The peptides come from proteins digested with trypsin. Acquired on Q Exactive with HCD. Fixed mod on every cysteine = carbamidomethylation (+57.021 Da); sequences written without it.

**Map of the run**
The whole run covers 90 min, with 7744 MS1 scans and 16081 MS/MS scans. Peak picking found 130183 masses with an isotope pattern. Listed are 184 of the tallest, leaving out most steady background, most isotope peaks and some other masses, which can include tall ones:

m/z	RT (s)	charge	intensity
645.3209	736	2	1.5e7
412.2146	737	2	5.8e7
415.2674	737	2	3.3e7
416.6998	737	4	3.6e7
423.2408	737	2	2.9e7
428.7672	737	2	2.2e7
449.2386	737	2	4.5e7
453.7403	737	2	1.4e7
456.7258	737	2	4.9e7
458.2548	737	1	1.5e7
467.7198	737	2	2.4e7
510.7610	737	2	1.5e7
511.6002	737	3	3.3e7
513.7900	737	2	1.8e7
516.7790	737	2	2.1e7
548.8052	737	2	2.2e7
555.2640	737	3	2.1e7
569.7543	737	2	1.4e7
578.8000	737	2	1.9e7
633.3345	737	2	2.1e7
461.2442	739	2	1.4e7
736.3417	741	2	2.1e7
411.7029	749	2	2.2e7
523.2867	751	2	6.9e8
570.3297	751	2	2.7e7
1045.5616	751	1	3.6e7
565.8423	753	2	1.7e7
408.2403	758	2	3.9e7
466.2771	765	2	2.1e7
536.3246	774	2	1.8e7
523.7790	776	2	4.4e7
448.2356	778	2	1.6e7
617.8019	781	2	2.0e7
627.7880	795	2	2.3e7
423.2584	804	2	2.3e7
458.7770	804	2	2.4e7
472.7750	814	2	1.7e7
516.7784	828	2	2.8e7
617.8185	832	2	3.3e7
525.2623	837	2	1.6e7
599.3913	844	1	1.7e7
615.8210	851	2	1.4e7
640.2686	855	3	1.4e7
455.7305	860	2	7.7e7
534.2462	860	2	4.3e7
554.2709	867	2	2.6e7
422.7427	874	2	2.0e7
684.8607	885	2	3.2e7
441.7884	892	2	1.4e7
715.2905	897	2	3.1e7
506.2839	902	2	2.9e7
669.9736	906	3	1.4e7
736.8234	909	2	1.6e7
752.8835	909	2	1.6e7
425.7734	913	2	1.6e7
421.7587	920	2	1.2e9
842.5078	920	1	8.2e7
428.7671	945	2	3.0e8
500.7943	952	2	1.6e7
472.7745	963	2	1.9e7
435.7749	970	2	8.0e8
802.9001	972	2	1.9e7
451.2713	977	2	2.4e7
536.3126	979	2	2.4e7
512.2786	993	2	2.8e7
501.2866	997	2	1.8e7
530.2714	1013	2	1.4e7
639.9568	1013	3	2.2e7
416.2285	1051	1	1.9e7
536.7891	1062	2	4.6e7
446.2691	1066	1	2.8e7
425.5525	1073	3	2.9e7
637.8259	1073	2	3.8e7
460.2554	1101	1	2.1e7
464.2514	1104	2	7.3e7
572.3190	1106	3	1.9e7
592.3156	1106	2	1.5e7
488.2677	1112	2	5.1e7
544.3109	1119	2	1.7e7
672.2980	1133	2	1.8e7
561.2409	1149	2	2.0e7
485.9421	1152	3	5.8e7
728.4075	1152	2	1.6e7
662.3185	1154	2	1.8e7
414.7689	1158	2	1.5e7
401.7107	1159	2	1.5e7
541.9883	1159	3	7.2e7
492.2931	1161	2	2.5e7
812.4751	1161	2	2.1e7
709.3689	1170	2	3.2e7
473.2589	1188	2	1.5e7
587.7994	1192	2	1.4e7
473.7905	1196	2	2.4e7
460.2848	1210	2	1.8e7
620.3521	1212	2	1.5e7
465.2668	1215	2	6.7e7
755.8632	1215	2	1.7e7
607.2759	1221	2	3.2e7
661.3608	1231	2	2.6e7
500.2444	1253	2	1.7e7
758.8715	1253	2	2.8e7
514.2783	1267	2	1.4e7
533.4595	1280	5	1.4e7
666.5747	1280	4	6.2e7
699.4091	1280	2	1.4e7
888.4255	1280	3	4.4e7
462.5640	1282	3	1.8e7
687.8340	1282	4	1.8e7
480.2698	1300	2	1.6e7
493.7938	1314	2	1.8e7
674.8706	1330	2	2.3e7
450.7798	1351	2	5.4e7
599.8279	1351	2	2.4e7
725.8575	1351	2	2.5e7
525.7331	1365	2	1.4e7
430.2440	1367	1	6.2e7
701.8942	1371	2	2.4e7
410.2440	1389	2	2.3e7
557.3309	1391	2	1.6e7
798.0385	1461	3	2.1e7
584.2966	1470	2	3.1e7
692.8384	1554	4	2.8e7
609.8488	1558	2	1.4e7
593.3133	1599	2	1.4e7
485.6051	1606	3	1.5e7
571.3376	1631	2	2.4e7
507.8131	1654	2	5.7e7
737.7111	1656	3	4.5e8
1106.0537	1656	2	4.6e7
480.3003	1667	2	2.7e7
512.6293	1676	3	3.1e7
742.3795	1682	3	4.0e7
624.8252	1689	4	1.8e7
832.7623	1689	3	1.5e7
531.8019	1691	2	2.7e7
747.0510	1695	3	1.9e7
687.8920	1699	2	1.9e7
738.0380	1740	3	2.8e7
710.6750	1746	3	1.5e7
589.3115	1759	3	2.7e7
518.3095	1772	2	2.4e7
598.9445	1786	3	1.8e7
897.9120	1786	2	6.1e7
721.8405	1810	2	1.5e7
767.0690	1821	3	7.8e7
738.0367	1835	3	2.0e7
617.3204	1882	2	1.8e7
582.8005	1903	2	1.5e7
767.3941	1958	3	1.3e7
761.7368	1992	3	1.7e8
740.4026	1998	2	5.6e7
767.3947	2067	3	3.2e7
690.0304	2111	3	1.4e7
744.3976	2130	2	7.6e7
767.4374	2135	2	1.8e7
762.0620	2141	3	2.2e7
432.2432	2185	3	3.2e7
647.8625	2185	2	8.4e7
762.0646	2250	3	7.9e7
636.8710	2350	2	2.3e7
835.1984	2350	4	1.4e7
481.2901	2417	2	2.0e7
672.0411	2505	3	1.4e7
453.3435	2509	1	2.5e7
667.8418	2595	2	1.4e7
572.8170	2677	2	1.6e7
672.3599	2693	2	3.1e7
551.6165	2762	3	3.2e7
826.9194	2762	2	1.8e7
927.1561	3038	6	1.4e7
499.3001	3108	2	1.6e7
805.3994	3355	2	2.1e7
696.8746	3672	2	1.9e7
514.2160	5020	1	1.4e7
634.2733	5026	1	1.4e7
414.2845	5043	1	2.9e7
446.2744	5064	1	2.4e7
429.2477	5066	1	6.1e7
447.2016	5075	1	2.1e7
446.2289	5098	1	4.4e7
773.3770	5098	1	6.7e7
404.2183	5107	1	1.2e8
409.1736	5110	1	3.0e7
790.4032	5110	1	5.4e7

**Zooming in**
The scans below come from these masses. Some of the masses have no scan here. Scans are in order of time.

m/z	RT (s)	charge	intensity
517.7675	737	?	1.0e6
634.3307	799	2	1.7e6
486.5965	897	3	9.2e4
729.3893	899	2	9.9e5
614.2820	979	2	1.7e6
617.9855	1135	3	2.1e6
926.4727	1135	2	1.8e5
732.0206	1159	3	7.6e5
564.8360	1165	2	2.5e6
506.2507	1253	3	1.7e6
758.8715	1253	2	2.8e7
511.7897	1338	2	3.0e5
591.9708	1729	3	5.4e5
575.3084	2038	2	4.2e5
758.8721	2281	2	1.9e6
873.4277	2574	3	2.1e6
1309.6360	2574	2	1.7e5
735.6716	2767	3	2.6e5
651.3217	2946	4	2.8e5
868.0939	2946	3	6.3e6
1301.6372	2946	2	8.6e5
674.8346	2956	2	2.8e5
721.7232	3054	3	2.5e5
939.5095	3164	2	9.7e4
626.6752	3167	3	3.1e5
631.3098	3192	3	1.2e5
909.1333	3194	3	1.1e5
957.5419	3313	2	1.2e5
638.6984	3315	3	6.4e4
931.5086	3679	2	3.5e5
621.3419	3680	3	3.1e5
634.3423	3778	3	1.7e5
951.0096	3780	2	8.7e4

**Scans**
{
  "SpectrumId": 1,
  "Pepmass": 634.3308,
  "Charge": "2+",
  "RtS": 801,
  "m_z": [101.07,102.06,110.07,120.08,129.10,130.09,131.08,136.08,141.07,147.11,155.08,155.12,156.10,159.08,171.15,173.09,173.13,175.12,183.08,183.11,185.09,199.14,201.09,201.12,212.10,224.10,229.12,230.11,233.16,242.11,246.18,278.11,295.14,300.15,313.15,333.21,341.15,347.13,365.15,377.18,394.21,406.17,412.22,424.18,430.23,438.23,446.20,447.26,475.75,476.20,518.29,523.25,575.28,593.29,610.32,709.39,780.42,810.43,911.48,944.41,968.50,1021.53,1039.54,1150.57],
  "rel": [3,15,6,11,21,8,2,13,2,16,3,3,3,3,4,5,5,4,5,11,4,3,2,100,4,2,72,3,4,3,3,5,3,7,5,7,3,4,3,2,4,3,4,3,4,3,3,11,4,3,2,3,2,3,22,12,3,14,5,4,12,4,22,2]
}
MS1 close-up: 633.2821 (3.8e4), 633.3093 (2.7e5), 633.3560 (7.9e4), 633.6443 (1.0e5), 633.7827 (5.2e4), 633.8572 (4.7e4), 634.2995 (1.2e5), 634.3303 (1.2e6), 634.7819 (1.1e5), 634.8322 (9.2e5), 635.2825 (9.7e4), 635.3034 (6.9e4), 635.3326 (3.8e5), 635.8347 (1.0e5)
Candidate: VEAGTTVYNSVK
Reliability: 0.99
Assignments: immonium E = 102.06, y(1)-H2O = 129.10, y(1)-NH3 = 130.09, int GT-CO = 131.08, immonium Y = 136.08, int GT-H2O = 141.07, y(1) = 147.11, int GT = 159.08, int EA-CO = 173.09, int EA-H2O = 183.08, int EA = 201.09, a(2) = 201.12, int AGT-H2O = 212.10, b(2) = 229.12, int AGT = 230.11, y(2) = 246.18, int YN = 278.11, b(3) = 300.15, y(3) = 333.21, int YNS-H2O = 347.13, int YNS = 365.15, int VYN = 377.18, y(4)-NH3 = 430.23, y(4) = 447.26, y(9)-H2O^2 = 475.75, y(5)-NH3 = 593.29, y(5) = 610.32, y(6) = 709.39, y(7) = 810.43, y(8) = 911.48, y(9) = 968.50, y(10)-H2O = 1021.53, y(10) = 1039.54, y(11)-H2O = 1150.57

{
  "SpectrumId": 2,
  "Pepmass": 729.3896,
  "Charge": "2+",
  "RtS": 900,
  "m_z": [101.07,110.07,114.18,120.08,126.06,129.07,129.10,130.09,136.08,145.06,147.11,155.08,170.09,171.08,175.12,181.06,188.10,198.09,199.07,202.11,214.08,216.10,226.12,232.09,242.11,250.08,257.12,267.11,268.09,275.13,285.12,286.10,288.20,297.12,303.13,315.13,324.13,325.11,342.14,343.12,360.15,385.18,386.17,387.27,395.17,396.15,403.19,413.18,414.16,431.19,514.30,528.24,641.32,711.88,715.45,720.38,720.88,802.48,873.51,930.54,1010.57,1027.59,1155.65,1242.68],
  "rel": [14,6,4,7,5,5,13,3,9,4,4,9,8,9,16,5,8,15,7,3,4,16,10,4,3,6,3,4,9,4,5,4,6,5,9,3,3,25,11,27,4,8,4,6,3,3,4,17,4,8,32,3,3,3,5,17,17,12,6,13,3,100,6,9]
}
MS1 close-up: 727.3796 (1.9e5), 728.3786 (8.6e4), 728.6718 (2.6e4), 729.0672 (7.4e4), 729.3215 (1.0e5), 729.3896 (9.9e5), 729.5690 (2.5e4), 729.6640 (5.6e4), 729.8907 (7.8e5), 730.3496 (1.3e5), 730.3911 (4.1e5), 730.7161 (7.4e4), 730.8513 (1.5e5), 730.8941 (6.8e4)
Candidate: QSSGAPGASSQIVIR
Reliability: 0.99
Assignments: a(1) = 101.07, int GA = 129.07, int SG = 145.06, int PG = 155.08, y(1) = 175.12, a(2) = 188.10, b(2)-H2O = 198.09, b(2)-NH3 = 199.07, int SSG-H2O = 214.08, b(2) = 216.10, int GAP = 226.12, int SSG = 232.09, a(3) = 275.13, b(3)-H2O = 285.12, b(3)-NH3 = 286.10, y(2) = 288.20, b(3) = 303.13, b(4)-H2O = 342.14, b(4)-NH3 = 343.12, b(4) = 360.15, y(3) = 387.27, a(5) = 403.19, b(5)-H2O = 413.18, b(5)-NH3 = 414.16, b(5) = 431.19, y(10)^2 = 514.30, b(6) = 528.24, y(6) = 715.45, precursor-H2O^2 = 720.38, precursor-H2O^2 iso1 = 720.88, y(7) = 802.48, y(8) = 873.51, y(9) = 930.54, y(10)-NH3 = 1010.57, y(10) = 1027.59, y(12) = 1155.65, y(13) = 1242.68

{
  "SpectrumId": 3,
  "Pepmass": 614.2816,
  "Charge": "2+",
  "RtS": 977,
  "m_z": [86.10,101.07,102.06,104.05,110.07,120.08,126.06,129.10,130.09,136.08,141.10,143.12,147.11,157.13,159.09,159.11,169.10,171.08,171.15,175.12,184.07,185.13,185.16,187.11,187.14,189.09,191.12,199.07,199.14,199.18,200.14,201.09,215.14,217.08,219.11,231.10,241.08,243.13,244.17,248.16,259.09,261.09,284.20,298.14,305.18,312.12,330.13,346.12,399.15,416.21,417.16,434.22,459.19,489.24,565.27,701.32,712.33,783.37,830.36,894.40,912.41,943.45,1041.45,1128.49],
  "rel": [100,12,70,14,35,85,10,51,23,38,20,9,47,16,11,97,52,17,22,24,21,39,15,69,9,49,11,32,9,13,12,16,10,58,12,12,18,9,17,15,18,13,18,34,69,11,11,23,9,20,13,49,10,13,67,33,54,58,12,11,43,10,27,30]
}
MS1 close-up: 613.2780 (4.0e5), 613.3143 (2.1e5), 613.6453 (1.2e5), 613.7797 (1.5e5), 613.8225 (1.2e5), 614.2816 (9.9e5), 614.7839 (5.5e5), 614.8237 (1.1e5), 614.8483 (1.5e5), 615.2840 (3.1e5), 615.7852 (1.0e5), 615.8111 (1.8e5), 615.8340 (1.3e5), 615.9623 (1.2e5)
Candidate: VSEEAFMEGTK
Reliability: 0.99
Assignments: immonium E = 102.06, immonium M = 104.05, immonium F = 120.08, y(1)-H2O = 129.10, y(1)-NH3 = 130.09, y(1) = 147.11, a(2) = 159.11, b(2)-H2O = 169.10, b(2) = 187.11, int SE-CO = 189.09, int AF-CO = 191.12, int SE-H2O = 199.07, int EA = 201.09, int SE = 217.08, int AF = 219.11, int EE-CO = 231.10, int EE-H2O = 241.08, y(2) = 248.16, int EE = 259.09, int ME = 261.09, b(3)-H2O = 298.14, y(3) = 305.18, int EEA-H2O = 312.12, int EEA = 330.13, int SEE = 346.12, y(4)-H2O = 416.21, int SEEA = 417.16, y(4) = 434.22, y(5) = 565.27, y(6) = 712.33, y(7) = 783.37, y(8)-H2O = 894.40, y(8) = 912.41, y(9) = 1041.45, y(10) = 1128.49

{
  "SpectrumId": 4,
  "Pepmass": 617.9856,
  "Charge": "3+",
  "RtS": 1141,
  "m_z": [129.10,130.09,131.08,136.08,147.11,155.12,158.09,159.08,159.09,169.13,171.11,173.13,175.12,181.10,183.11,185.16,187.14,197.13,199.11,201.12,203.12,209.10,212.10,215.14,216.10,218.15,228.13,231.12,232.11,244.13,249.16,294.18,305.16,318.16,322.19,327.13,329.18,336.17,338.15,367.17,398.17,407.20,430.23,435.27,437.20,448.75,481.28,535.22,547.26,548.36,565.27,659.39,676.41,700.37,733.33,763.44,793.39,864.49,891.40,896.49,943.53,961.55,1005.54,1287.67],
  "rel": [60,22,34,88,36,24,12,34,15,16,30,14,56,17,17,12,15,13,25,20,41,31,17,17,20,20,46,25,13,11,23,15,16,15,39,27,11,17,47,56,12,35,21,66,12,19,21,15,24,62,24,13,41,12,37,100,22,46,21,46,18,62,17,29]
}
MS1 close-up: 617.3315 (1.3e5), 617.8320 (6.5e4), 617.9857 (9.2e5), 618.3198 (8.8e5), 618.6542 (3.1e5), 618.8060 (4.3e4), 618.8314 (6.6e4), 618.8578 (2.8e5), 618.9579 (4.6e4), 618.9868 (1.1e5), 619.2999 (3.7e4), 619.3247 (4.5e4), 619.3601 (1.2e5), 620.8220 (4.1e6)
Candidate: GTPTHAPNDPTSQILFR
Reliability: 0.99
Assignments: a(2) = 131.08, y(1)-NH3 = 158.09, b(2) = 159.08, int TP-CO = 171.11, y(1) = 175.12, int TP-H2O = 181.10, int TP = 199.11, int HA = 209.10, int PN = 212.10, int SQ = 216.10, a(3) = 228.13, y(2)-NH3 = 305.16, int PTH-H2O = 318.16, y(2) = 322.19, int PND = 327.13, int SQI = 329.18, int PTH = 336.17, int APND = 398.17, int PTHA = 407.20, int TSQI = 430.23, y(3) = 435.27, b(9)-H2O^2 = 437.20, y(8)^2 = 481.28, b(6)-H2O = 547.26, y(4) = 548.36, b(6) = 565.27, y(5)-NH3 = 659.39, y(5) = 676.41, y(6) = 763.44, y(7) = 864.49, b(9) = 891.40, y(8)-H2O = 943.53, y(8) = 961.55, y(11) = 1287.67

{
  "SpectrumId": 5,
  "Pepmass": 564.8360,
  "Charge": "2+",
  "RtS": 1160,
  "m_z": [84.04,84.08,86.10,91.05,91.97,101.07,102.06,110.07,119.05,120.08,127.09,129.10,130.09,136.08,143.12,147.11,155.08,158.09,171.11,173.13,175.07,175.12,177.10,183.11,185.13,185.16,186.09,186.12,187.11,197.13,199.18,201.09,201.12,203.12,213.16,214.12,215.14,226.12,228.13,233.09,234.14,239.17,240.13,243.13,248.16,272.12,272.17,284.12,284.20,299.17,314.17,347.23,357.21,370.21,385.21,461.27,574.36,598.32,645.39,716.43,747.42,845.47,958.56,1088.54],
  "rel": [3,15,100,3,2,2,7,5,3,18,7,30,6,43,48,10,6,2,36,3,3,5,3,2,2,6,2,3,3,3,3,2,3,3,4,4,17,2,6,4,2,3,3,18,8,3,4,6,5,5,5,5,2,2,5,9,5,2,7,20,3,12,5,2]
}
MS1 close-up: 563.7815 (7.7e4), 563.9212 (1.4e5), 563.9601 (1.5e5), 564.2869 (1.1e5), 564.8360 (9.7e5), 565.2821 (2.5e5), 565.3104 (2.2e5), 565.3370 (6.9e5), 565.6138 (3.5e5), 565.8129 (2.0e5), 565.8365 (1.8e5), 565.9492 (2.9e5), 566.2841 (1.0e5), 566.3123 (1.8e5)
Candidate: AVIEAAINVTK
Reliability: 0.99
Assignments: immonium E-H2O = 84.04, immonium K-NH3 = 84.08, immonium L/I = 86.10, immonium E = 102.06, y(1)-H2O = 129.10, y(1)-NH3 = 130.09, a(2) = 143.12, y(1) = 147.11, b(2) = 171.11, int VT-CO = 173.13, int VT-H2O = 183.11, int AI = 185.13, int VI-CO = 185.16, int NV-CO = 186.12, int EA = 201.09, int VT = 201.12, int VI = 213.16, int NV = 214.12, int IE-CO = 215.14, int IN = 228.13, int IE = 243.13, y(2) = 248.16, int EAA = 272.12, b(3) = 284.20, int AIN = 299.17, int IEA = 314.17, y(3) = 347.23, int AAIN = 370.21, int IEAA = 385.21, y(4) = 461.27, y(5) = 574.36, y(6) = 645.39, y(7) = 716.43, y(8) = 845.47, y(9) = 958.56

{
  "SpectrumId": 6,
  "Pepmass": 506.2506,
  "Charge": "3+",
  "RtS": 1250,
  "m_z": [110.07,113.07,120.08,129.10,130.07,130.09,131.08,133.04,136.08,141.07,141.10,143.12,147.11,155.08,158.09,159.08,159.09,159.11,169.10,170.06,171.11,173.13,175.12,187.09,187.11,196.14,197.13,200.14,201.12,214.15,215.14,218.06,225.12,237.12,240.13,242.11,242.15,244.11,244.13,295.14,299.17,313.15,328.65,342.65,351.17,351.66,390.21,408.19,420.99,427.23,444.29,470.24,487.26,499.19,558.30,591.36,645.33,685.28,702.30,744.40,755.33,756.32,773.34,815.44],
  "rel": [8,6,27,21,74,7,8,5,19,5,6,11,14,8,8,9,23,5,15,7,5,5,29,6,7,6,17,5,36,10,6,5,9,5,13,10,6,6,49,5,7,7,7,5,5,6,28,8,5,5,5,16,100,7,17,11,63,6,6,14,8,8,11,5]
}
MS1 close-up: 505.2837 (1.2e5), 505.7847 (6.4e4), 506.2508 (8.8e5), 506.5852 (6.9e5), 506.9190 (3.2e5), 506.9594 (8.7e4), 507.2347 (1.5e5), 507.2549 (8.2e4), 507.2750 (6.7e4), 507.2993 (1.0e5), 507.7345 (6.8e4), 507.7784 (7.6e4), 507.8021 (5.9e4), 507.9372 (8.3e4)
Candidate: QLGCGWAVSAPGSAR
Reliability: 0.99
Assignments: int SA-CO = 131.08, immonium C(cam) = 133.04, int SA-H2O = 141.07, int AP-CO = 141.10, int LG-CO = 143.12, int PG = 155.08, y(1)-NH3 = 158.09, int SA = 159.08, immonium W = 159.09, int VS-CO = 159.11, int AP = 169.10, int LG = 171.11, y(1) = 175.12, int VS = 187.11, a(2) = 214.15, int GC = 218.06, b(2)-NH3 = 225.12, int PGS = 242.11, b(2) = 242.15, int GW = 244.11, y(5)^2 = 244.13, b(3) = 299.17, int SAPG = 313.15, y(4) = 390.21, y(5)-NH3 = 470.24, y(5) = 487.26, b(5)-NH3 = 499.19, y(6) = 558.30, y(7) = 645.33, b(6)-NH3 = 685.28, b(6) = 702.30, y(8) = 744.40, b(7)-H2O = 755.33, b(7) = 773.34, y(9) = 815.44

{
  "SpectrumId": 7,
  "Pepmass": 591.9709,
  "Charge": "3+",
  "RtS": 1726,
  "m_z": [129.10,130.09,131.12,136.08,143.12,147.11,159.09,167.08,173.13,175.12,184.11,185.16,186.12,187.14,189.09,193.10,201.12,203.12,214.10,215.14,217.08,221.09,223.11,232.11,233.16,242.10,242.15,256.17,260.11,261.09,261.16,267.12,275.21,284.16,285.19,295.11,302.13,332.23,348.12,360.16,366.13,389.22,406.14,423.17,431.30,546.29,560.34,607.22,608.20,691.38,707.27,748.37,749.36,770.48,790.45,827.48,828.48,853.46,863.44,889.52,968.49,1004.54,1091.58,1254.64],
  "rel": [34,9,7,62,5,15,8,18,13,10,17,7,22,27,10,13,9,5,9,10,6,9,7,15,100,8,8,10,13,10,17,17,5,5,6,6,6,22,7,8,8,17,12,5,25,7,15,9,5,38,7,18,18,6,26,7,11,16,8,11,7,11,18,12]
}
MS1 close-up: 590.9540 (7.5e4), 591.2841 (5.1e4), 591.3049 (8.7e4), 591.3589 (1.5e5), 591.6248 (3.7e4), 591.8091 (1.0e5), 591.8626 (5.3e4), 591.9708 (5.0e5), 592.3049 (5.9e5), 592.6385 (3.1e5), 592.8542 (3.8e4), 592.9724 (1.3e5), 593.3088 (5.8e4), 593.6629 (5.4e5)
Candidate: FIQMYSDVVMEVGKK
Reliability: 0.98
Assignments: y(1)-H2O = 129.10, y(1)-NH3 = 130.09, immonium Y = 136.08, y(1) = 147.11, int GK = 186.12, int QM-CO = 232.11, a(2) = 233.16, int IQ = 242.15, int QM = 260.11, int ME = 261.09, b(2) = 261.16, int MY-CO = 267.12, y(2) = 275.21, int VGK = 285.19, int MY = 295.11, int SDV = 302.13, y(3) = 332.23, int YSD-H2O = 348.12, int VME = 360.16, int YSD = 366.13, b(3) = 389.22, int QMY = 423.17, y(4) = 431.30, y(10)^2 = 546.29, y(5) = 560.34, y(6) = 691.38, y(13)-H2O^2 = 748.37, y(7) = 790.45, y(8) = 889.52, y(9) = 1004.54, y(10) = 1091.58, y(11) = 1254.64

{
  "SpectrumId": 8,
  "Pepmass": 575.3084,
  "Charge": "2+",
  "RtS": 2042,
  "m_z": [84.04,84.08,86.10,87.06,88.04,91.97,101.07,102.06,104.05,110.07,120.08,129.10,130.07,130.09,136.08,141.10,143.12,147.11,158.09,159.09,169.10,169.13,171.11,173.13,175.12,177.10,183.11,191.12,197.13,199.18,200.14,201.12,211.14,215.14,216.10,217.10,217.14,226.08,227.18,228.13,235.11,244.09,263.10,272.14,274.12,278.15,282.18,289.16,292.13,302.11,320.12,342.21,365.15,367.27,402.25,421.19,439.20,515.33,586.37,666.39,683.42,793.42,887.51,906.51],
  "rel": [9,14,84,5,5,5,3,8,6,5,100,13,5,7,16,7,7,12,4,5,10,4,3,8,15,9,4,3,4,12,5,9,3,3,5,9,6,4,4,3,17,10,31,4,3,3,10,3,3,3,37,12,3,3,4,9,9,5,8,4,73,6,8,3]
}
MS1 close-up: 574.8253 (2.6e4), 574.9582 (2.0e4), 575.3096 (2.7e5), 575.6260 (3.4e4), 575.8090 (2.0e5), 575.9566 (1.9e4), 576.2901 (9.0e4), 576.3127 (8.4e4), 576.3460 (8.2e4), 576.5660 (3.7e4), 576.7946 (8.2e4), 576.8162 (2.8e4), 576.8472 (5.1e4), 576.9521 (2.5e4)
Candidate: FDGFPALINR
Reliability: 0.99
Assignments: immonium L/I = 86.10, immonium N = 87.06, immonium D = 88.04, immonium F = 120.08, int PA-CO = 141.10, y(1)-NH3 = 158.09, int PA = 169.10, y(1) = 175.12, int LI-CO = 199.18, int IN-CO = 200.14, int LI = 227.18, int IN = 228.13, a(2) = 235.11, b(2) = 263.10, y(2)-NH3 = 272.14, int PAL = 282.18, y(2) = 289.16, a(3) = 292.13, b(3)-H2O = 302.11, b(3) = 320.12, y(6)^2 = 342.21, y(3) = 402.25, y(4) = 515.33, y(5) = 586.37, y(6)-NH3 = 666.39, y(6) = 683.42, y(8) = 887.51

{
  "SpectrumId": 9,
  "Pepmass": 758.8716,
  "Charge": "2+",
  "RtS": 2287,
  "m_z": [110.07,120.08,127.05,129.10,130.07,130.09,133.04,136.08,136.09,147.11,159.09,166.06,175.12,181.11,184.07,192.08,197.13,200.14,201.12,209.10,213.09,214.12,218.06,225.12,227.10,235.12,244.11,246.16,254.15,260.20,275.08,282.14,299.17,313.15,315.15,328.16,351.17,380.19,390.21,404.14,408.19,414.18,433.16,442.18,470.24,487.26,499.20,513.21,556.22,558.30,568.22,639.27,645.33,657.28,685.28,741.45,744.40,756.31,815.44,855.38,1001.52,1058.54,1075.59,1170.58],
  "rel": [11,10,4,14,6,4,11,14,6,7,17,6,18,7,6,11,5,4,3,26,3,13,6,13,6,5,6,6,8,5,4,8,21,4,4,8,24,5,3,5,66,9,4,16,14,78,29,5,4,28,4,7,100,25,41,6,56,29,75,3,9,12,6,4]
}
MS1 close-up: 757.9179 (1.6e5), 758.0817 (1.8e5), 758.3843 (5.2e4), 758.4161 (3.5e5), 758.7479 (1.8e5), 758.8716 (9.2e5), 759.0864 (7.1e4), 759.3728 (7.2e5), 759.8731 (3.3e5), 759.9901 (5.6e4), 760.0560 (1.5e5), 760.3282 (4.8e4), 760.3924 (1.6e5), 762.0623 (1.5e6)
Same neutral mass as scan 6, in a different charge state, but 17 min later. Shared peaks include scan 6's b(3), y(1), y(4), y(5), y(6), y(7), y(8) and y(9).
Candidate: QLGCGWAVSAPGSAR
Reliability: 0.99
Assignments: immonium C(cam) = 133.04, immonium W = 159.09, y(1) = 175.12, int GC = 218.06, b(2)-NH3 = 225.12, int GW = 244.11, y(2) = 246.16, int GCG = 275.08, b(3)-NH3 = 282.14, b(3) = 299.17, int SAPG = 313.15, int GWA = 315.15, y(4) = 390.21, int CGW = 404.14, b(4)-NH3 = 442.18, y(5)-NH3 = 470.24, y(5) = 487.26, b(5)-NH3 = 499.20, y(6) = 558.30, y(7) = 645.33, b(6)-NH3 = 685.28, y(8) = 744.40, b(7)-NH3 = 756.31, y(9) = 815.44, b(8)-NH3 = 855.38, y(10) = 1001.52, y(11) = 1058.54

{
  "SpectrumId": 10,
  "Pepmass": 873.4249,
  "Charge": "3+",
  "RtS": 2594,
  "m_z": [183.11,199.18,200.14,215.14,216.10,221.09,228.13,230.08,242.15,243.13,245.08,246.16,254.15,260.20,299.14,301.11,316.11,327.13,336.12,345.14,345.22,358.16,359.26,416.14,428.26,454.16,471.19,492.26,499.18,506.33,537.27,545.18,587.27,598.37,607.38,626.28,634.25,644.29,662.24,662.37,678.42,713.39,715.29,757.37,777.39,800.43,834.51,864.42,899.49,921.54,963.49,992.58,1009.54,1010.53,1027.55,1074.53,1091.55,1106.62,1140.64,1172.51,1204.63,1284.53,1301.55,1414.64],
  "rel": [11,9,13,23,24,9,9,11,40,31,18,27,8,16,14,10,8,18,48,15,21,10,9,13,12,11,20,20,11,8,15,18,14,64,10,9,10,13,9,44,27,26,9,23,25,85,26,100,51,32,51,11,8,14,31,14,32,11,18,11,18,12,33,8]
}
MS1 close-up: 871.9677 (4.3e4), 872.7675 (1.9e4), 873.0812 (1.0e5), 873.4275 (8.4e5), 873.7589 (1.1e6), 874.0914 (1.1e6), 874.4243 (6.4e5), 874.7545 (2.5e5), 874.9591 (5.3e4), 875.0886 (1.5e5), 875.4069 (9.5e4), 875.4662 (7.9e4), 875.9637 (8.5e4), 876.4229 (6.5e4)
Candidate: IESQEGIDNADEILQVSDGLM[Oxidation]VAR
Reliability: 0.99
Assignments: a(2) = 215.14, b(2) = 243.13, y(2) = 246.16, int DNA = 301.11, int ADE = 316.11, int ESQ-H2O = 327.13, int ESQ = 345.14, y(3) = 345.22, int DEI = 358.16, int DNAD = 416.14, y(4)-CH4SO = 428.26, y(4) = 492.26, y(10)-H2O^2 = 537.27, b(5) = 587.27, y(6)-CH4SO = 598.37, b(6)-H2O = 626.28, b(6) = 644.29, y(6) = 662.37, y(7)-CH4SO = 713.39, b(7) = 757.37, y(7) = 777.39, y(8)-CH4SO = 800.43, y(8) = 864.42, y(9)-CH4SO = 899.49, y(9) = 963.49, y(10)-CH4SO = 1027.55, y(10)-NH3 = 1074.53, y(10) = 1091.55, y(11)-CH4SO = 1140.64, b(11) = 1172.51, y(11) = 1204.63, b(12)-NH3 = 1284.53, b(12) = 1301.55, b(13) = 1414.64

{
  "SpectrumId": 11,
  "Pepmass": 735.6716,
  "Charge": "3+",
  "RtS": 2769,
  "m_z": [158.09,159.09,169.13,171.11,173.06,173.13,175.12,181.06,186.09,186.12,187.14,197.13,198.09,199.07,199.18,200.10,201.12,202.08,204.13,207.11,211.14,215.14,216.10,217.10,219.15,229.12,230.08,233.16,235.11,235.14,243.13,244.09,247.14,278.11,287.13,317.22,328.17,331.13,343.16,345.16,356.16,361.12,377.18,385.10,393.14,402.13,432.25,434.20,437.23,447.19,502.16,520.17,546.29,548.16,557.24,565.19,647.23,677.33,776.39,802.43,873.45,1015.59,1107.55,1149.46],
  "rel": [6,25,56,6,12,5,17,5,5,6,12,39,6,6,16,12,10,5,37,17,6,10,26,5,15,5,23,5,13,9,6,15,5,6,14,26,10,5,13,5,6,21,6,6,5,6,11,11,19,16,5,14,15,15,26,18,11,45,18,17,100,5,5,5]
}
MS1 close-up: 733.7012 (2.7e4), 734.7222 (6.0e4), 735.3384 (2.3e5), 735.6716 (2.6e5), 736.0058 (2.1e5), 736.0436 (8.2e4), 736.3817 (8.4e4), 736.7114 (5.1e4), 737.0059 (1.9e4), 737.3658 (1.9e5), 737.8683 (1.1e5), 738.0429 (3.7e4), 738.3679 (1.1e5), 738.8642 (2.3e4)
Candidate: GDDNYVFSQASFPVMNDLGK as its M+1 isotope
Reliability: 0.98
Assignments: b(2) = 173.06, y(2)-H2O = 186.12, y(2) = 204.13, int SQA = 287.13, y(3) = 317.22, int PVM = 328.17, int NDL = 343.16, int VMN = 345.16, int MND = 361.12, int NYV = 377.18, b(4)-NH3 = 385.10, int DNY = 393.14, b(4) = 402.13, y(4) = 432.25, int FSQA = 434.20, y(8)^2 = 437.23, y(5) = 546.29, b(5)-NH3 = 548.16, int PVMND = 557.24, b(5) = 565.19, b(6)-NH3 = 647.23, y(6) = 677.33, y(7) = 776.39, y(8) = 873.45, y(10) = 1107.55

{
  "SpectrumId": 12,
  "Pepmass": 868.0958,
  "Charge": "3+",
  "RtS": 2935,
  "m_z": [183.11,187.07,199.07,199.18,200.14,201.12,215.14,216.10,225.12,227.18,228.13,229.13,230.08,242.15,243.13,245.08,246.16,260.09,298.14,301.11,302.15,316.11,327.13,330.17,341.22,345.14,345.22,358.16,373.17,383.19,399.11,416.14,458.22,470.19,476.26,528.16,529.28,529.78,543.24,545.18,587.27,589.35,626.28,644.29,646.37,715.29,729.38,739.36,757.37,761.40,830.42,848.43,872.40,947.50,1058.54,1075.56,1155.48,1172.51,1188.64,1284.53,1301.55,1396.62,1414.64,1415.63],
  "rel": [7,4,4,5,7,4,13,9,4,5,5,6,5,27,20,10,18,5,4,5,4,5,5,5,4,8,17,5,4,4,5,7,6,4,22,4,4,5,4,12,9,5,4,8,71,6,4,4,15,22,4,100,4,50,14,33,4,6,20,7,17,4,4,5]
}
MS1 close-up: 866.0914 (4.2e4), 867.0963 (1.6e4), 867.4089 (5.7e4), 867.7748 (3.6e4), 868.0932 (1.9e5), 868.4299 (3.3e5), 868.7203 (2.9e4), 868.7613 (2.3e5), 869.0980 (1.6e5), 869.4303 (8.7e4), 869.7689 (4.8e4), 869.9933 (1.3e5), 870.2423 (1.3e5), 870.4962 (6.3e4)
Relative to scan 10, the neutral mass is about 15.99 Da lighter. Recurring here: scan 10's b(5), b(6), b(7), b(11), b(12), b(13), y(2) and y(3). Moved by the same mass: that scan's y(4) to 476.26, y(6) to 646.37, y(7) to 761.40, y(8) to 848.43, y(9) to 947.50.
Candidate: IESQEGIDNADEILQVSDGLMVAR
Reliability: 0.99
Assignments: int EG = 187.07, int IL-CO = 199.18, int QV-CO = 200.14, a(2) = 215.14, int SQ = 216.10, b(2)-H2O = 225.12, int IL = 227.18, int QV = 228.13, y(2)-NH3 = 229.13, int DN = 230.08, int LQ = 242.15, b(2) = 243.13, int DE = 245.08, y(2) = 246.16, int SDG = 260.09, int DNA = 301.11, int GLM = 302.15, int ADE = 316.11, int ESQ-H2O = 327.13, b(3) = 330.17, int LQV = 341.22, int ESQ = 345.14, y(3) = 345.22, int DEI = 358.16, int SDGL = 373.17, int DNAD = 416.14, b(4) = 458.22, y(4) = 476.26, y(10)-H2O^2 = 529.28, y(10)-H2O^2 iso1 = 529.78, b(5) = 587.27, y(5) = 589.35, b(6)-H2O = 626.28, b(6) = 644.29, y(6) = 646.37, a(7) = 729.38, b(7)-H2O = 739.36, b(7) = 757.37, y(7) = 761.40, y(8)-H2O = 830.42, y(8) = 848.43, b(8) = 872.40, y(9) = 947.50, y(10)-NH3 = 1058.54, y(10) = 1075.56, b(11)-NH3 = 1155.48, b(11) = 1172.51, y(11) = 1188.64, b(12)-NH3 = 1284.53, b(12) = 1301.55, b(13)-H2O = 1396.62, b(13) = 1414.64, b(13) iso1 = 1415.63

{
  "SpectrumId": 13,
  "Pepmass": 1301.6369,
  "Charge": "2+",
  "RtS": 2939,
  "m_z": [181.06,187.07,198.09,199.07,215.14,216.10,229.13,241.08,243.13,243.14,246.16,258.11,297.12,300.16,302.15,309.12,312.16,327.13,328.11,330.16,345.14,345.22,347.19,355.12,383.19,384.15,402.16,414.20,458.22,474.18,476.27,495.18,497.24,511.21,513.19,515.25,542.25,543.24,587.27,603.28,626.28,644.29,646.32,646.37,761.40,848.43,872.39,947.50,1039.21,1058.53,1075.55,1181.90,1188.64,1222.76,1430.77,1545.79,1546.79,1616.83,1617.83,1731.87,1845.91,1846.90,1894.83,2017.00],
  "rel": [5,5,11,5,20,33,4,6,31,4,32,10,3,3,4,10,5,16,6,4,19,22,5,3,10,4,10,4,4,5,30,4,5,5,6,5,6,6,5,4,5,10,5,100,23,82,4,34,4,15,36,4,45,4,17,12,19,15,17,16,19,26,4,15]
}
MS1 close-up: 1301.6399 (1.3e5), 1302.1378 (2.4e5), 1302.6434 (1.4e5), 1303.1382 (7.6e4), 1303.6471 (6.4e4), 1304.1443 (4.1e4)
The same neutral mass as scan 12, at another charge and at about the same time. Shared peaks include that scan's y(3), y(4), y(6), y(7), y(8), y(9), y(10) and y(11).
Candidate: IESQEGIDNADEILQVSDGLMVAR
Reliability: 0.99
Assignments: int EG = 187.07, int SQ-H2O = 198.09, a(2) = 215.14, int SQ = 216.10, y(2)-NH3 = 229.13, b(2) = 243.13, y(2) = 246.16, int QE = 258.11, int EGI = 300.16, int GLM = 302.15, b(3)-H2O = 312.16, int ESQ-H2O = 327.13, b(3) = 330.16, int ESQ = 345.14, y(3) = 345.22, int SQEG = 402.16, int IDNA = 414.20, b(4) = 458.22, int ESQE = 474.18, y(4) = 476.27, b(5) = 587.27, b(6)-H2O = 626.28, b(6) = 644.29, y(6) = 646.37, y(7) = 761.40, y(8) = 848.43, b(8) = 872.39, y(9) = 947.50, y(10)-NH3 = 1058.53, y(10) = 1075.55, y(11) = 1188.64, y(13) = 1430.77, y(14) = 1545.79, y(14) iso1 = 1546.79, y(15) = 1616.83, y(15) iso1 = 1617.83, y(17) = 1845.91, y(17) iso1 = 1846.90

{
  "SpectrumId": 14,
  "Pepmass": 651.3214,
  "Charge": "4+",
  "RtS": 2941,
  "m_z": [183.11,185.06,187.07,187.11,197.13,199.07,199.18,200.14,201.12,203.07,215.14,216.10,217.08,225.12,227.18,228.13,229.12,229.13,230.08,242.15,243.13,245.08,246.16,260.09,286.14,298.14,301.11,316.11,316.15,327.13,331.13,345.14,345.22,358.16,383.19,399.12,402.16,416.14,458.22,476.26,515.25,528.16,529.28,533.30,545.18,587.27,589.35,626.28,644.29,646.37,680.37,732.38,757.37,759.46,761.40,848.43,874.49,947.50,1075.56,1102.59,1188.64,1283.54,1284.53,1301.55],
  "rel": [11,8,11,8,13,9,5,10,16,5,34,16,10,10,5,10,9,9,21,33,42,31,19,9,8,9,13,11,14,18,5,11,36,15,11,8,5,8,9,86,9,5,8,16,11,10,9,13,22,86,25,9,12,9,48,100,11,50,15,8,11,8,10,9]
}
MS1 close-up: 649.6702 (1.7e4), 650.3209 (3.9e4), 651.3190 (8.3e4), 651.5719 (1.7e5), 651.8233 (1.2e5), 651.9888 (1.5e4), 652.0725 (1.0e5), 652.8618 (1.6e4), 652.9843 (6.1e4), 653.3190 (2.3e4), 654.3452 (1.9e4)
Same neutral mass as scan 13, in a different charge state and at about the same time. Shared peaks include that scan's y(3), y(4), y(6), y(7), y(8), y(9), y(10) and y(11).
Candidate: IESQEGIDNADEILQVSDGLMVAR
Reliability: 0.99
Assignments: int SD-H2O = 185.06, int EG = 187.07, int VS = 187.11, int ES-H2O = 199.07, int IL-CO = 199.18, int QV-CO = 200.14, int ID-CO = 201.12, int SD = 203.07, a(2) = 215.14, int SQ = 216.10, int ES = 217.08, b(2)-H2O = 225.12, int IL = 227.18, int QV = 228.13, int ID = 229.12, y(2)-NH3 = 229.13, int DN = 230.08, int LQ = 242.15, b(2) = 243.13, int DE = 245.08, y(2) = 246.16, int SDG = 260.09, int GID = 286.14, int DNA = 301.11, int ADE = 316.11, int ESQ-H2O = 327.13, int ESQ = 345.14, y(3) = 345.22, int DEI = 358.16, int SQEG = 402.16, int DNAD = 416.14, b(4) = 458.22, y(4) = 476.26, y(10)-H2O^2 = 529.28, b(5) = 587.27, y(5) = 589.35, b(6)-H2O = 626.28, b(6) = 644.29, y(6) = 646.37, b(7) = 757.37, y(7) = 761.40, y(8) = 848.43, y(9) = 947.50, y(10) = 1075.56, y(11) = 1188.64, b(12)-H2O = 1283.54, b(12)-NH3 = 1284.53, b(12) = 1301.55

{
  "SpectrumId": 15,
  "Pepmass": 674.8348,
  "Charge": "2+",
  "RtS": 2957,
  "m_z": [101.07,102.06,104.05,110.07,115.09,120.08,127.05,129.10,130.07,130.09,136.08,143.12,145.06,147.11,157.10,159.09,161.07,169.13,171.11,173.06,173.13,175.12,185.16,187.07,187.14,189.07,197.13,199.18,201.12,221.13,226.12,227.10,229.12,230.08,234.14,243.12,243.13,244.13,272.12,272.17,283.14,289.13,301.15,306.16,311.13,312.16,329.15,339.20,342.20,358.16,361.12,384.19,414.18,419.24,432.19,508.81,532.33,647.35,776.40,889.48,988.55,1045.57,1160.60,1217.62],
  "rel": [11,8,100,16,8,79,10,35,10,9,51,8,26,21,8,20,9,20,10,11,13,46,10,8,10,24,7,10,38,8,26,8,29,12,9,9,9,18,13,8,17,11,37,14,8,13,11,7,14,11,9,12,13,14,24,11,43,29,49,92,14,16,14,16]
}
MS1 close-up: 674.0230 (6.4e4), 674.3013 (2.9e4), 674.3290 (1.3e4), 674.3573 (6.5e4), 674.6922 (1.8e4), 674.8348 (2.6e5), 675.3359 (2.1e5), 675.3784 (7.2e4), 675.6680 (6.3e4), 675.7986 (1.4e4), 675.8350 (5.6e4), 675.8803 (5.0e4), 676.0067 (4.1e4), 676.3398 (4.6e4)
Candidate: none found

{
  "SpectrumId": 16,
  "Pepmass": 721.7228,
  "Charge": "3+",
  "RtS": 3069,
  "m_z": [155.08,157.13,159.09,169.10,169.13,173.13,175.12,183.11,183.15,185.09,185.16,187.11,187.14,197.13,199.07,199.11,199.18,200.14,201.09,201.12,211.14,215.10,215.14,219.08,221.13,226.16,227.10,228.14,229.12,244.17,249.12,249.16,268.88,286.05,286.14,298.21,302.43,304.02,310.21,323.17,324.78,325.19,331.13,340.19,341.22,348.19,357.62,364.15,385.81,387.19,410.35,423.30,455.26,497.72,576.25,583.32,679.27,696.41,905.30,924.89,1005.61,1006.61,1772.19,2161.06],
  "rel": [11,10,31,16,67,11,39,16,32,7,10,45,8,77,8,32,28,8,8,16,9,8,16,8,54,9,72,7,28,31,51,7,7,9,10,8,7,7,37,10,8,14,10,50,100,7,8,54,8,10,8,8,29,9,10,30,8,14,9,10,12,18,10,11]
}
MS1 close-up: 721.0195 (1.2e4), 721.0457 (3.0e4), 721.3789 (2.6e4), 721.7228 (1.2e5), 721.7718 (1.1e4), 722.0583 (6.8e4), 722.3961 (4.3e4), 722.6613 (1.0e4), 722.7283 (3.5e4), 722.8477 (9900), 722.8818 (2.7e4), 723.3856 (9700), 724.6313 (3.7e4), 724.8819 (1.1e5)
Candidate: TFDMVGPAPELPVILGANPPK
Reliability: 0.90
Assignments: a(2) = 221.13, y(2)-H2O = 226.16, y(4)^2 = 228.14, y(2) = 244.17, b(2) = 249.12, int LPV = 310.21, int GPAP = 323.17, int VGPA = 325.19, int PEL = 340.19, y(3) = 341.22, b(3) = 364.15, int LPVI = 423.30, y(4) = 455.26, b(5)-H2O = 576.25, y(6) = 583.32, y(7) = 696.41, y(10) = 1005.61

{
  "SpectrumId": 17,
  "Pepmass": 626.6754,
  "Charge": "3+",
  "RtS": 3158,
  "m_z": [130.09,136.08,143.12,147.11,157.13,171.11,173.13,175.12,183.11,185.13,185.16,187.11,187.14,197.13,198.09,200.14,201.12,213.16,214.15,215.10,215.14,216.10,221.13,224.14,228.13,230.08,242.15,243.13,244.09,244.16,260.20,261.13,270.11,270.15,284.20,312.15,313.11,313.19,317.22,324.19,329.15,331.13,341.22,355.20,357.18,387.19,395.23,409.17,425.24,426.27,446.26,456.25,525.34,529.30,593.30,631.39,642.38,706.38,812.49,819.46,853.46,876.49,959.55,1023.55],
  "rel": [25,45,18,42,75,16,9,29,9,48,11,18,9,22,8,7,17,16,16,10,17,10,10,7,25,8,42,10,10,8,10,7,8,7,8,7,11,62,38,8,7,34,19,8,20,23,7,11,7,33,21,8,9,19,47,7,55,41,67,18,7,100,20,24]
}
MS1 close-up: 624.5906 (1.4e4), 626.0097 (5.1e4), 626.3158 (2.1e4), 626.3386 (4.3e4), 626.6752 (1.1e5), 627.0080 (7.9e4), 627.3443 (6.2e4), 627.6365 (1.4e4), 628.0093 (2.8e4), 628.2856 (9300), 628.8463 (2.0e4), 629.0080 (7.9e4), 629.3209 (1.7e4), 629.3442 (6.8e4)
Candidate: ALQLVDNTFGLLM[Oxidation]EGLK
Reliability: 0.99
Assignments: y(1)-NH3 = 130.09, int GL-CO = 143.12, y(1) = 147.11, a(2) = 157.13, int GL = 171.11, b(2) = 185.13, int LV-CO = 185.16, int VD-CO = 187.11, int NT-H2O = 198.09, int LV = 213.16, int LQ-CO = 214.15, int VD = 215.10, int NT = 216.10, int DN = 230.08, int LQ = 242.15, y(2) = 260.20, int LM[Oxidation] = 261.13, int GLL = 284.20, int DNT-H2O = 313.11, b(3) = 313.19, y(3) = 317.22, int VDN = 329.15, int DNT = 331.13, int QLV = 341.22, b(4) = 426.27, y(4) = 446.26, int QLVD = 456.25, b(5) = 525.34, y(5)-CH4SO = 529.30, y(5) = 593.30, y(6)-CH4SO = 642.38, y(6) = 706.38, y(8)-CH4SO = 812.49, y(7) = 819.46, y(8) = 876.49, y(9)-CH4SO = 959.55, y(9) = 1023.55

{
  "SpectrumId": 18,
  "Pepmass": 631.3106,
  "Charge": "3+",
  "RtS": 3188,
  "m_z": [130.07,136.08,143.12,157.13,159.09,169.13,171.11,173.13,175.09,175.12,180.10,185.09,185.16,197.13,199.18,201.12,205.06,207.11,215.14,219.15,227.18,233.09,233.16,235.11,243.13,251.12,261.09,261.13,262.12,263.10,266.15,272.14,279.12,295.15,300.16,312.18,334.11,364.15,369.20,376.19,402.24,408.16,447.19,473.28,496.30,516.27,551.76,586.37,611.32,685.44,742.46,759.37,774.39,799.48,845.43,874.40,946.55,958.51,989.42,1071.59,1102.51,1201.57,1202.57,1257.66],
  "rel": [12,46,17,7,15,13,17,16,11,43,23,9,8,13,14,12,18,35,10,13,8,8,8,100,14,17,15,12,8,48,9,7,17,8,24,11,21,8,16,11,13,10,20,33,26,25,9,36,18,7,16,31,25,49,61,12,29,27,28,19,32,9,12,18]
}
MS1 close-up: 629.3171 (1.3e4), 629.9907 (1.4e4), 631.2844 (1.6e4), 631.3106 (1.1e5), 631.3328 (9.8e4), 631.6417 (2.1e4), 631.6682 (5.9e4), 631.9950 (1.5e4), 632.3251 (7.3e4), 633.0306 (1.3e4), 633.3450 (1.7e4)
Candidate: LGLEMFVLDDGWFGHR
Reliability: 0.50
Other contenders: LGIEMFVLDDGWFGHR (confidence 0.50)
These differ only by I and L, which have the same mass.
Assignments (top candidate): a(2) = 143.12, immonium W = 159.09, b(2) = 171.11, y(1) = 175.12, y(2)-NH3 = 295.15, int GLE = 300.16, y(2) = 312.18, y(3) = 369.20, int EMF = 408.16, y(4) = 516.27, y(9)^2 = 551.76, y(6) = 759.37, y(7) = 874.40, y(8) = 989.42, y(9) = 1102.51, y(10) = 1201.57, y(10) iso1 = 1202.57
Probable co-eluting peptide: DFILM[Oxidation]GELIAYDALHR [z=3] - b(2) = 263.10, b(3) = 376.19, y(4) = 496.30, y(5) = 611.32, y(6) = 774.39, y(7) = 845.43, y(8) = 958.51, y(9) = 1071.59, y(11) = 1257.66

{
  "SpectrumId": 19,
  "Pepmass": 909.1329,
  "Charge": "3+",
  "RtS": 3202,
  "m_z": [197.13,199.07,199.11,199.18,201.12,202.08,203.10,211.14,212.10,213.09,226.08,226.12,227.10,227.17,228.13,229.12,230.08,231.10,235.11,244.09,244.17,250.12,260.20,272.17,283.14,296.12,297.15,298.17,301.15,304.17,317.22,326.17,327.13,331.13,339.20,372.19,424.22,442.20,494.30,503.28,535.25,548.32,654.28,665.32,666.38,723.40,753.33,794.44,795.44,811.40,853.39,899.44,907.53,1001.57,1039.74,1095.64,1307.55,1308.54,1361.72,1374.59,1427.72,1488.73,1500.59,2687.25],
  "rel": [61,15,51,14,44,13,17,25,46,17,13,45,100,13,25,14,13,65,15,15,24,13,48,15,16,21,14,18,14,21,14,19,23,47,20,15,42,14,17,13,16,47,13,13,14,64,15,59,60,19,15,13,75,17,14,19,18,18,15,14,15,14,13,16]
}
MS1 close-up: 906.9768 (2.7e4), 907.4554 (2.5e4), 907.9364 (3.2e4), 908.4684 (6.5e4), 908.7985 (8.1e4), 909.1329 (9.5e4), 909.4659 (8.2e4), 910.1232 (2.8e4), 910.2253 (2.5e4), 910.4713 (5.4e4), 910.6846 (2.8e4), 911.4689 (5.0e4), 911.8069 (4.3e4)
Candidate: KGNSDIGSGFNDDPLWLIAGTAAYIK as its M+2 isotope
Reliability: 0.70
Other contenders: KGNSDIGSGFNDDPLWLIAGTAAYLK as its M+2 isotope (confidence 0.20)
These differ only by I and L, which have the same mass.
Assignments (top candidate): int GSG = 202.08, y(2) = 260.20, a(3) = 272.17, b(3)-NH3 = 283.14, int AGTA = 301.15, int DPL = 326.17, y(4) = 494.30, b(13)^2 = 654.28, y(6) = 666.38, y(7) = 723.40, y(8) = 794.44, y(8) iso1 = 795.44, y(9) = 907.53, b(13) = 1307.55

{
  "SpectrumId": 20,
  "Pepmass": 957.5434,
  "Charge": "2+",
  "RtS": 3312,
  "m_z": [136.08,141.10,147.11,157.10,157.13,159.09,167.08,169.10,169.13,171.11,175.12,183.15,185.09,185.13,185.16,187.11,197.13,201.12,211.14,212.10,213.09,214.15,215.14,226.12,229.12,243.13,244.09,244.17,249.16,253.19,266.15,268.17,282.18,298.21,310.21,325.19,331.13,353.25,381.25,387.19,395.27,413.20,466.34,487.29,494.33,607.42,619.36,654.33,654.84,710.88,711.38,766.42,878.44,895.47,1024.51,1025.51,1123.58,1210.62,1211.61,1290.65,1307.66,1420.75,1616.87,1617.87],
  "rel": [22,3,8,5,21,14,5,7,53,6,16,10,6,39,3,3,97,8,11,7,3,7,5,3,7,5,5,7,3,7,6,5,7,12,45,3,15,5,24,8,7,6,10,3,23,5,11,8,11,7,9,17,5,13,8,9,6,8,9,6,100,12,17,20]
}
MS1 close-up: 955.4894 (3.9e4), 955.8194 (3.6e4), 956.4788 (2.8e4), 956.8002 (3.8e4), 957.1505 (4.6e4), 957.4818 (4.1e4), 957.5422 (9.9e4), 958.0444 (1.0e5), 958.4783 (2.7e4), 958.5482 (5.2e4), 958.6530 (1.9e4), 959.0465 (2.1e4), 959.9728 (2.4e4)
Candidate: ALLPVLPSVEEFPYAIR
Reliability: 0.99
Assignments: immonium Y = 136.08, int PS-CO = 157.10, a(2) = 157.13, int PS-H2O = 167.08, int SV-H2O = 169.10, int PV-CO = 169.13, y(1) = 175.12, int LP-CO = 183.15, int PS = 185.09, b(2) = 185.13, int SV = 187.11, int PV = 197.13, int VE-CO = 201.12, int LP = 211.14, int VE = 229.12, b(3) = 298.21, int LPV = 310.21, b(4) = 395.27, int PSVE = 413.20, a(5) = 466.34, b(5) = 494.33, b(6) = 607.42, y(5) = 619.36, y(11)^2 = 654.33, y(11)^2 iso1 = 654.84, y(12)^2 = 710.88, y(12)^2 iso1 = 711.38, y(6) = 766.42, y(7)-NH3 = 878.44, y(7) = 895.47, y(8) = 1024.51, y(8) iso1 = 1025.51, y(9) = 1123.58, y(10) = 1210.62, y(10) iso1 = 1211.61, y(11) = 1307.66, y(12) = 1420.75, y(14) = 1616.87, y(14) iso1 = 1617.87

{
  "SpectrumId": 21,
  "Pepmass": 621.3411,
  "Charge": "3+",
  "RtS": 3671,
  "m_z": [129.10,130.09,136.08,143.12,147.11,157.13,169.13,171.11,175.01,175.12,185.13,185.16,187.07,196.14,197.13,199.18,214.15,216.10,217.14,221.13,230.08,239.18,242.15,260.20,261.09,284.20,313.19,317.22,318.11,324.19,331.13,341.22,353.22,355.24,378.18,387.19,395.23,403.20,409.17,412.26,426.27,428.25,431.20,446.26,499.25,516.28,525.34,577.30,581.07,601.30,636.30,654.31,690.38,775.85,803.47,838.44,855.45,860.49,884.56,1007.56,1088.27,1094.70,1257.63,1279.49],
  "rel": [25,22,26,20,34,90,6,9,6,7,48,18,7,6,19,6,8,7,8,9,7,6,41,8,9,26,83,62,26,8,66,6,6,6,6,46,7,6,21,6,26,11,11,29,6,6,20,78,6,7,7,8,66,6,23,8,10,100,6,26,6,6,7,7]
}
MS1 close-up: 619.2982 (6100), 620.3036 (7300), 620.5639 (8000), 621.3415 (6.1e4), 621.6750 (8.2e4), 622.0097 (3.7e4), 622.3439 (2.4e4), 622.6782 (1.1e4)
Relative to scan 17, this peptide measures about 16.00 Da lighter. Recurring here: that scan's b(2), b(3), b(4), b(5), y(1), y(2), y(3) and y(4). Shifted by that mass: that scan's y(5) to 577.30, y(6) to 690.38, y(7) to 803.47, y(8) to 860.49, y(9) to 1007.56.
Candidate: ALQLVDNTFGLLMEGLK
Reliability: 0.99
Assignments: y(1)-H2O = 129.10, y(1)-NH3 = 130.09, int GL-CO = 143.12, y(1) = 147.11, a(2) = 157.13, int GL = 171.11, b(2) = 185.13, int EG = 187.07, int LQ-CO = 214.15, int NT = 216.10, int DN = 230.08, int LQ = 242.15, y(2) = 260.20, int ME = 261.09, int GLL = 284.20, b(3) = 313.19, y(3) = 317.22, int MEG = 318.11, int QLV = 341.22, int LQL = 355.24, b(4) = 426.27, y(4)-H2O = 428.25, int LMEG = 431.20, y(4) = 446.26, b(5) = 525.34, y(5) = 577.30, y(6) = 690.38, y(7) = 803.47, b(8) = 855.45, y(8) = 860.49, y(9) = 1007.56

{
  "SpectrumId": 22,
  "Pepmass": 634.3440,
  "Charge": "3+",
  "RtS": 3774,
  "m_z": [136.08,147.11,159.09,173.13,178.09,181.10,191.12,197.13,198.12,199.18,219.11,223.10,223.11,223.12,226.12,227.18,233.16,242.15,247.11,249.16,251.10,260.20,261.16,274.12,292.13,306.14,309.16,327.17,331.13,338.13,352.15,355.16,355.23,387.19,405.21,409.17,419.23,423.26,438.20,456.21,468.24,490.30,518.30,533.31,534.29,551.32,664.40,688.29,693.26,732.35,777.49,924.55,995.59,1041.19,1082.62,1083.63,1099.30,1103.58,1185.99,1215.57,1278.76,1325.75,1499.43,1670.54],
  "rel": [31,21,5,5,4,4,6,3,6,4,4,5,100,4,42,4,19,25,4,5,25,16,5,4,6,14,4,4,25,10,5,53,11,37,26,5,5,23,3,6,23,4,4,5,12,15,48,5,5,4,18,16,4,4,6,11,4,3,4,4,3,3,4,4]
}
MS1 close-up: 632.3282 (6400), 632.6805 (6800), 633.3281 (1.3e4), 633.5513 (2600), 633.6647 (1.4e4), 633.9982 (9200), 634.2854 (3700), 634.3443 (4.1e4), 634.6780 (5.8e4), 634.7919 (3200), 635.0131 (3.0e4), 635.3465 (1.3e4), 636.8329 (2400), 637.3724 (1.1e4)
Candidate: SYTPQEISAFILQYIK
Reliability: 0.99
Assignments: immonium Y = 136.08, y(1) = 147.11, int AF-CO = 191.12, int PQ-CO = 198.12, int IL-CO = 199.18, int AF = 219.11, a(2) = 223.11, int PQ = 226.12, int IL = 227.18, int FI-CO = 233.16, int LQ = 242.15, b(2) = 251.10, y(2) = 260.20, int FI = 261.16, int QY = 292.13, int SAF = 306.14, int TPQ-H2O = 309.16, int TPQ = 327.17, b(3) = 352.15, int PQE = 355.16, int ILQ = 355.23, int LQY = 405.21, int ISAF = 419.23, y(3) = 423.26, int TPQE = 456.21, int PQEI = 468.24, int ILQY = 518.30, y(4)-H2O = 533.31, y(4)-NH3 = 534.29, y(4) = 551.32, y(5) = 664.40, b(6)-H2O = 688.29, y(6) = 777.49, y(7) = 924.55, y(8) = 995.59, y(9) = 1082.62

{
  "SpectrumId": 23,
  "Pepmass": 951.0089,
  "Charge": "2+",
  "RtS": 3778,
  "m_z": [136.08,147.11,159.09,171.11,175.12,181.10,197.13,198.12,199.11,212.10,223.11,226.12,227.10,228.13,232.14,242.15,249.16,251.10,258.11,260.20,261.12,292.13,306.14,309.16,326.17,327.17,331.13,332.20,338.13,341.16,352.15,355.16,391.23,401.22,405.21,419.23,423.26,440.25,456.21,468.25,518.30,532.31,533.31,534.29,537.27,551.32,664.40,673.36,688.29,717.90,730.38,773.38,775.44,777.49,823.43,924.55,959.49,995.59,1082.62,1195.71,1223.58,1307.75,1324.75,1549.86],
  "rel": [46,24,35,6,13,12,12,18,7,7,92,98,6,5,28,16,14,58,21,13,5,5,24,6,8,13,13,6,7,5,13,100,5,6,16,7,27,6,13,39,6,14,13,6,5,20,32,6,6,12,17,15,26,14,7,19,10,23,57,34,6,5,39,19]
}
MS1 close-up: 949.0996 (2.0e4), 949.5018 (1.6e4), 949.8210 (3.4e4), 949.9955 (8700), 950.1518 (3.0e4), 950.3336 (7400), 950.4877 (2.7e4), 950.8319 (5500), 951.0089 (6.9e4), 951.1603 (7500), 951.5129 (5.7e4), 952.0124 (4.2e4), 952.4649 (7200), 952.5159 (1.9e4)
The same neutral mass as scan 22, in a different charge state and at about the same time. The peaks in common include that scan's y(2), y(3), y(4), y(5), y(6), y(7), y(8) and y(9).
Candidate: SYTPQEISAFILQYIK
Reliability: 0.99
Assignments: immonium Y = 136.08, y(1) = 147.11, int TP-CO = 171.11, int TP-H2O = 181.10, int PQ-CO = 198.12, int TP = 199.11, a(2) = 223.11, int PQ = 226.12, int LQ = 242.15, b(2) = 251.10, int QE = 258.11, y(2) = 260.20, int QY = 292.13, int SAF = 306.14, int TPQ-H2O = 309.16, int TPQ = 327.17, int AFI = 332.20, b(3) = 352.15, int PQE = 355.16, int LQY = 405.21, int ISAF = 419.23, y(3) = 423.26, int TPQE = 456.21, int PQEI = 468.25, int ILQY = 518.30, y(4)-H2O = 533.31, y(4)-NH3 = 534.29, y(4) = 551.32, y(5) = 664.40, b(6)-H2O = 688.29, y(12)-H2O^2 = 717.90, y(13)^2 = 775.44, y(6) = 777.49, y(7) = 924.55, y(8) = 995.59, y(9) = 1082.62, y(10) = 1195.71, y(11) = 1324.75, y(13) = 1549.86

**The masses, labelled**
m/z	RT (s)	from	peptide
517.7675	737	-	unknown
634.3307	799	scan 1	VEAGTTVYNSVK
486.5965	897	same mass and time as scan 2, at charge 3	QSSGAPGASSQIVIR
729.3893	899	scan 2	QSSGAPGASSQIVIR
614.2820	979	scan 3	VSEEAFMEGTK
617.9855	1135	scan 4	GTPTHAPNDPTSQILFR
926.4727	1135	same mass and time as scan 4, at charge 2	GTPTHAPNDPTSQILFR
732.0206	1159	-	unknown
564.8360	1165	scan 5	AVIEAAINVTK
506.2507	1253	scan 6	QLGCGWAVSAPGSAR
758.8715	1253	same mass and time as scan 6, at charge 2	QLGCGWAVSAPGSAR
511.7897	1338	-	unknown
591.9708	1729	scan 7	FIQMYSDVVMEVGKK
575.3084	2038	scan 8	FDGFPALINR
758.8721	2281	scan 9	QLGCGWAVSAPGSAR
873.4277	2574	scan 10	IESQEGIDNADEILQVSDGLM[Oxidation]VAR
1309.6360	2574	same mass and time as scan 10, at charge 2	IESQEGIDNADEILQVSDGLM[Oxidation]VAR
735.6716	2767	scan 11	GDDNYVFSQASFPVMNDLGK as its M+1 isotope
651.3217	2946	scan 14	IESQEGIDNADEILQVSDGLMVAR
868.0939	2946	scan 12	IESQEGIDNADEILQVSDGLMVAR
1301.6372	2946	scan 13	IESQEGIDNADEILQVSDGLMVAR
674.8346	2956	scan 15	unknown
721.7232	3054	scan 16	TFDMVGPAPELPVILGANPPK
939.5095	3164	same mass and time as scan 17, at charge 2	ALQLVDNTFGLLM[Oxidation]EGLK
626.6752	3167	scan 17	ALQLVDNTFGLLM[Oxidation]EGLK
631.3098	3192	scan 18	LGLEMFVLDDGWFGHR (I or L uncertain)
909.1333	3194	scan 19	KGNSDIGSGFNDDPLWLIAGTAAYIK as its M+2 isotope (I or L uncertain)
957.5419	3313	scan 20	ALLPVLPSVEEFPYAIR
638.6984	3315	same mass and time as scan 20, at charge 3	ALLPVLPSVEEFPYAIR
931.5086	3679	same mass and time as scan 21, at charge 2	ALQLVDNTFGLLMEGLK
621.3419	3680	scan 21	ALQLVDNTFGLLMEGLK
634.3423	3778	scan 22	SYTPQEISAFILQYIK
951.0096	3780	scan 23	SYTPQEISAFILQYIK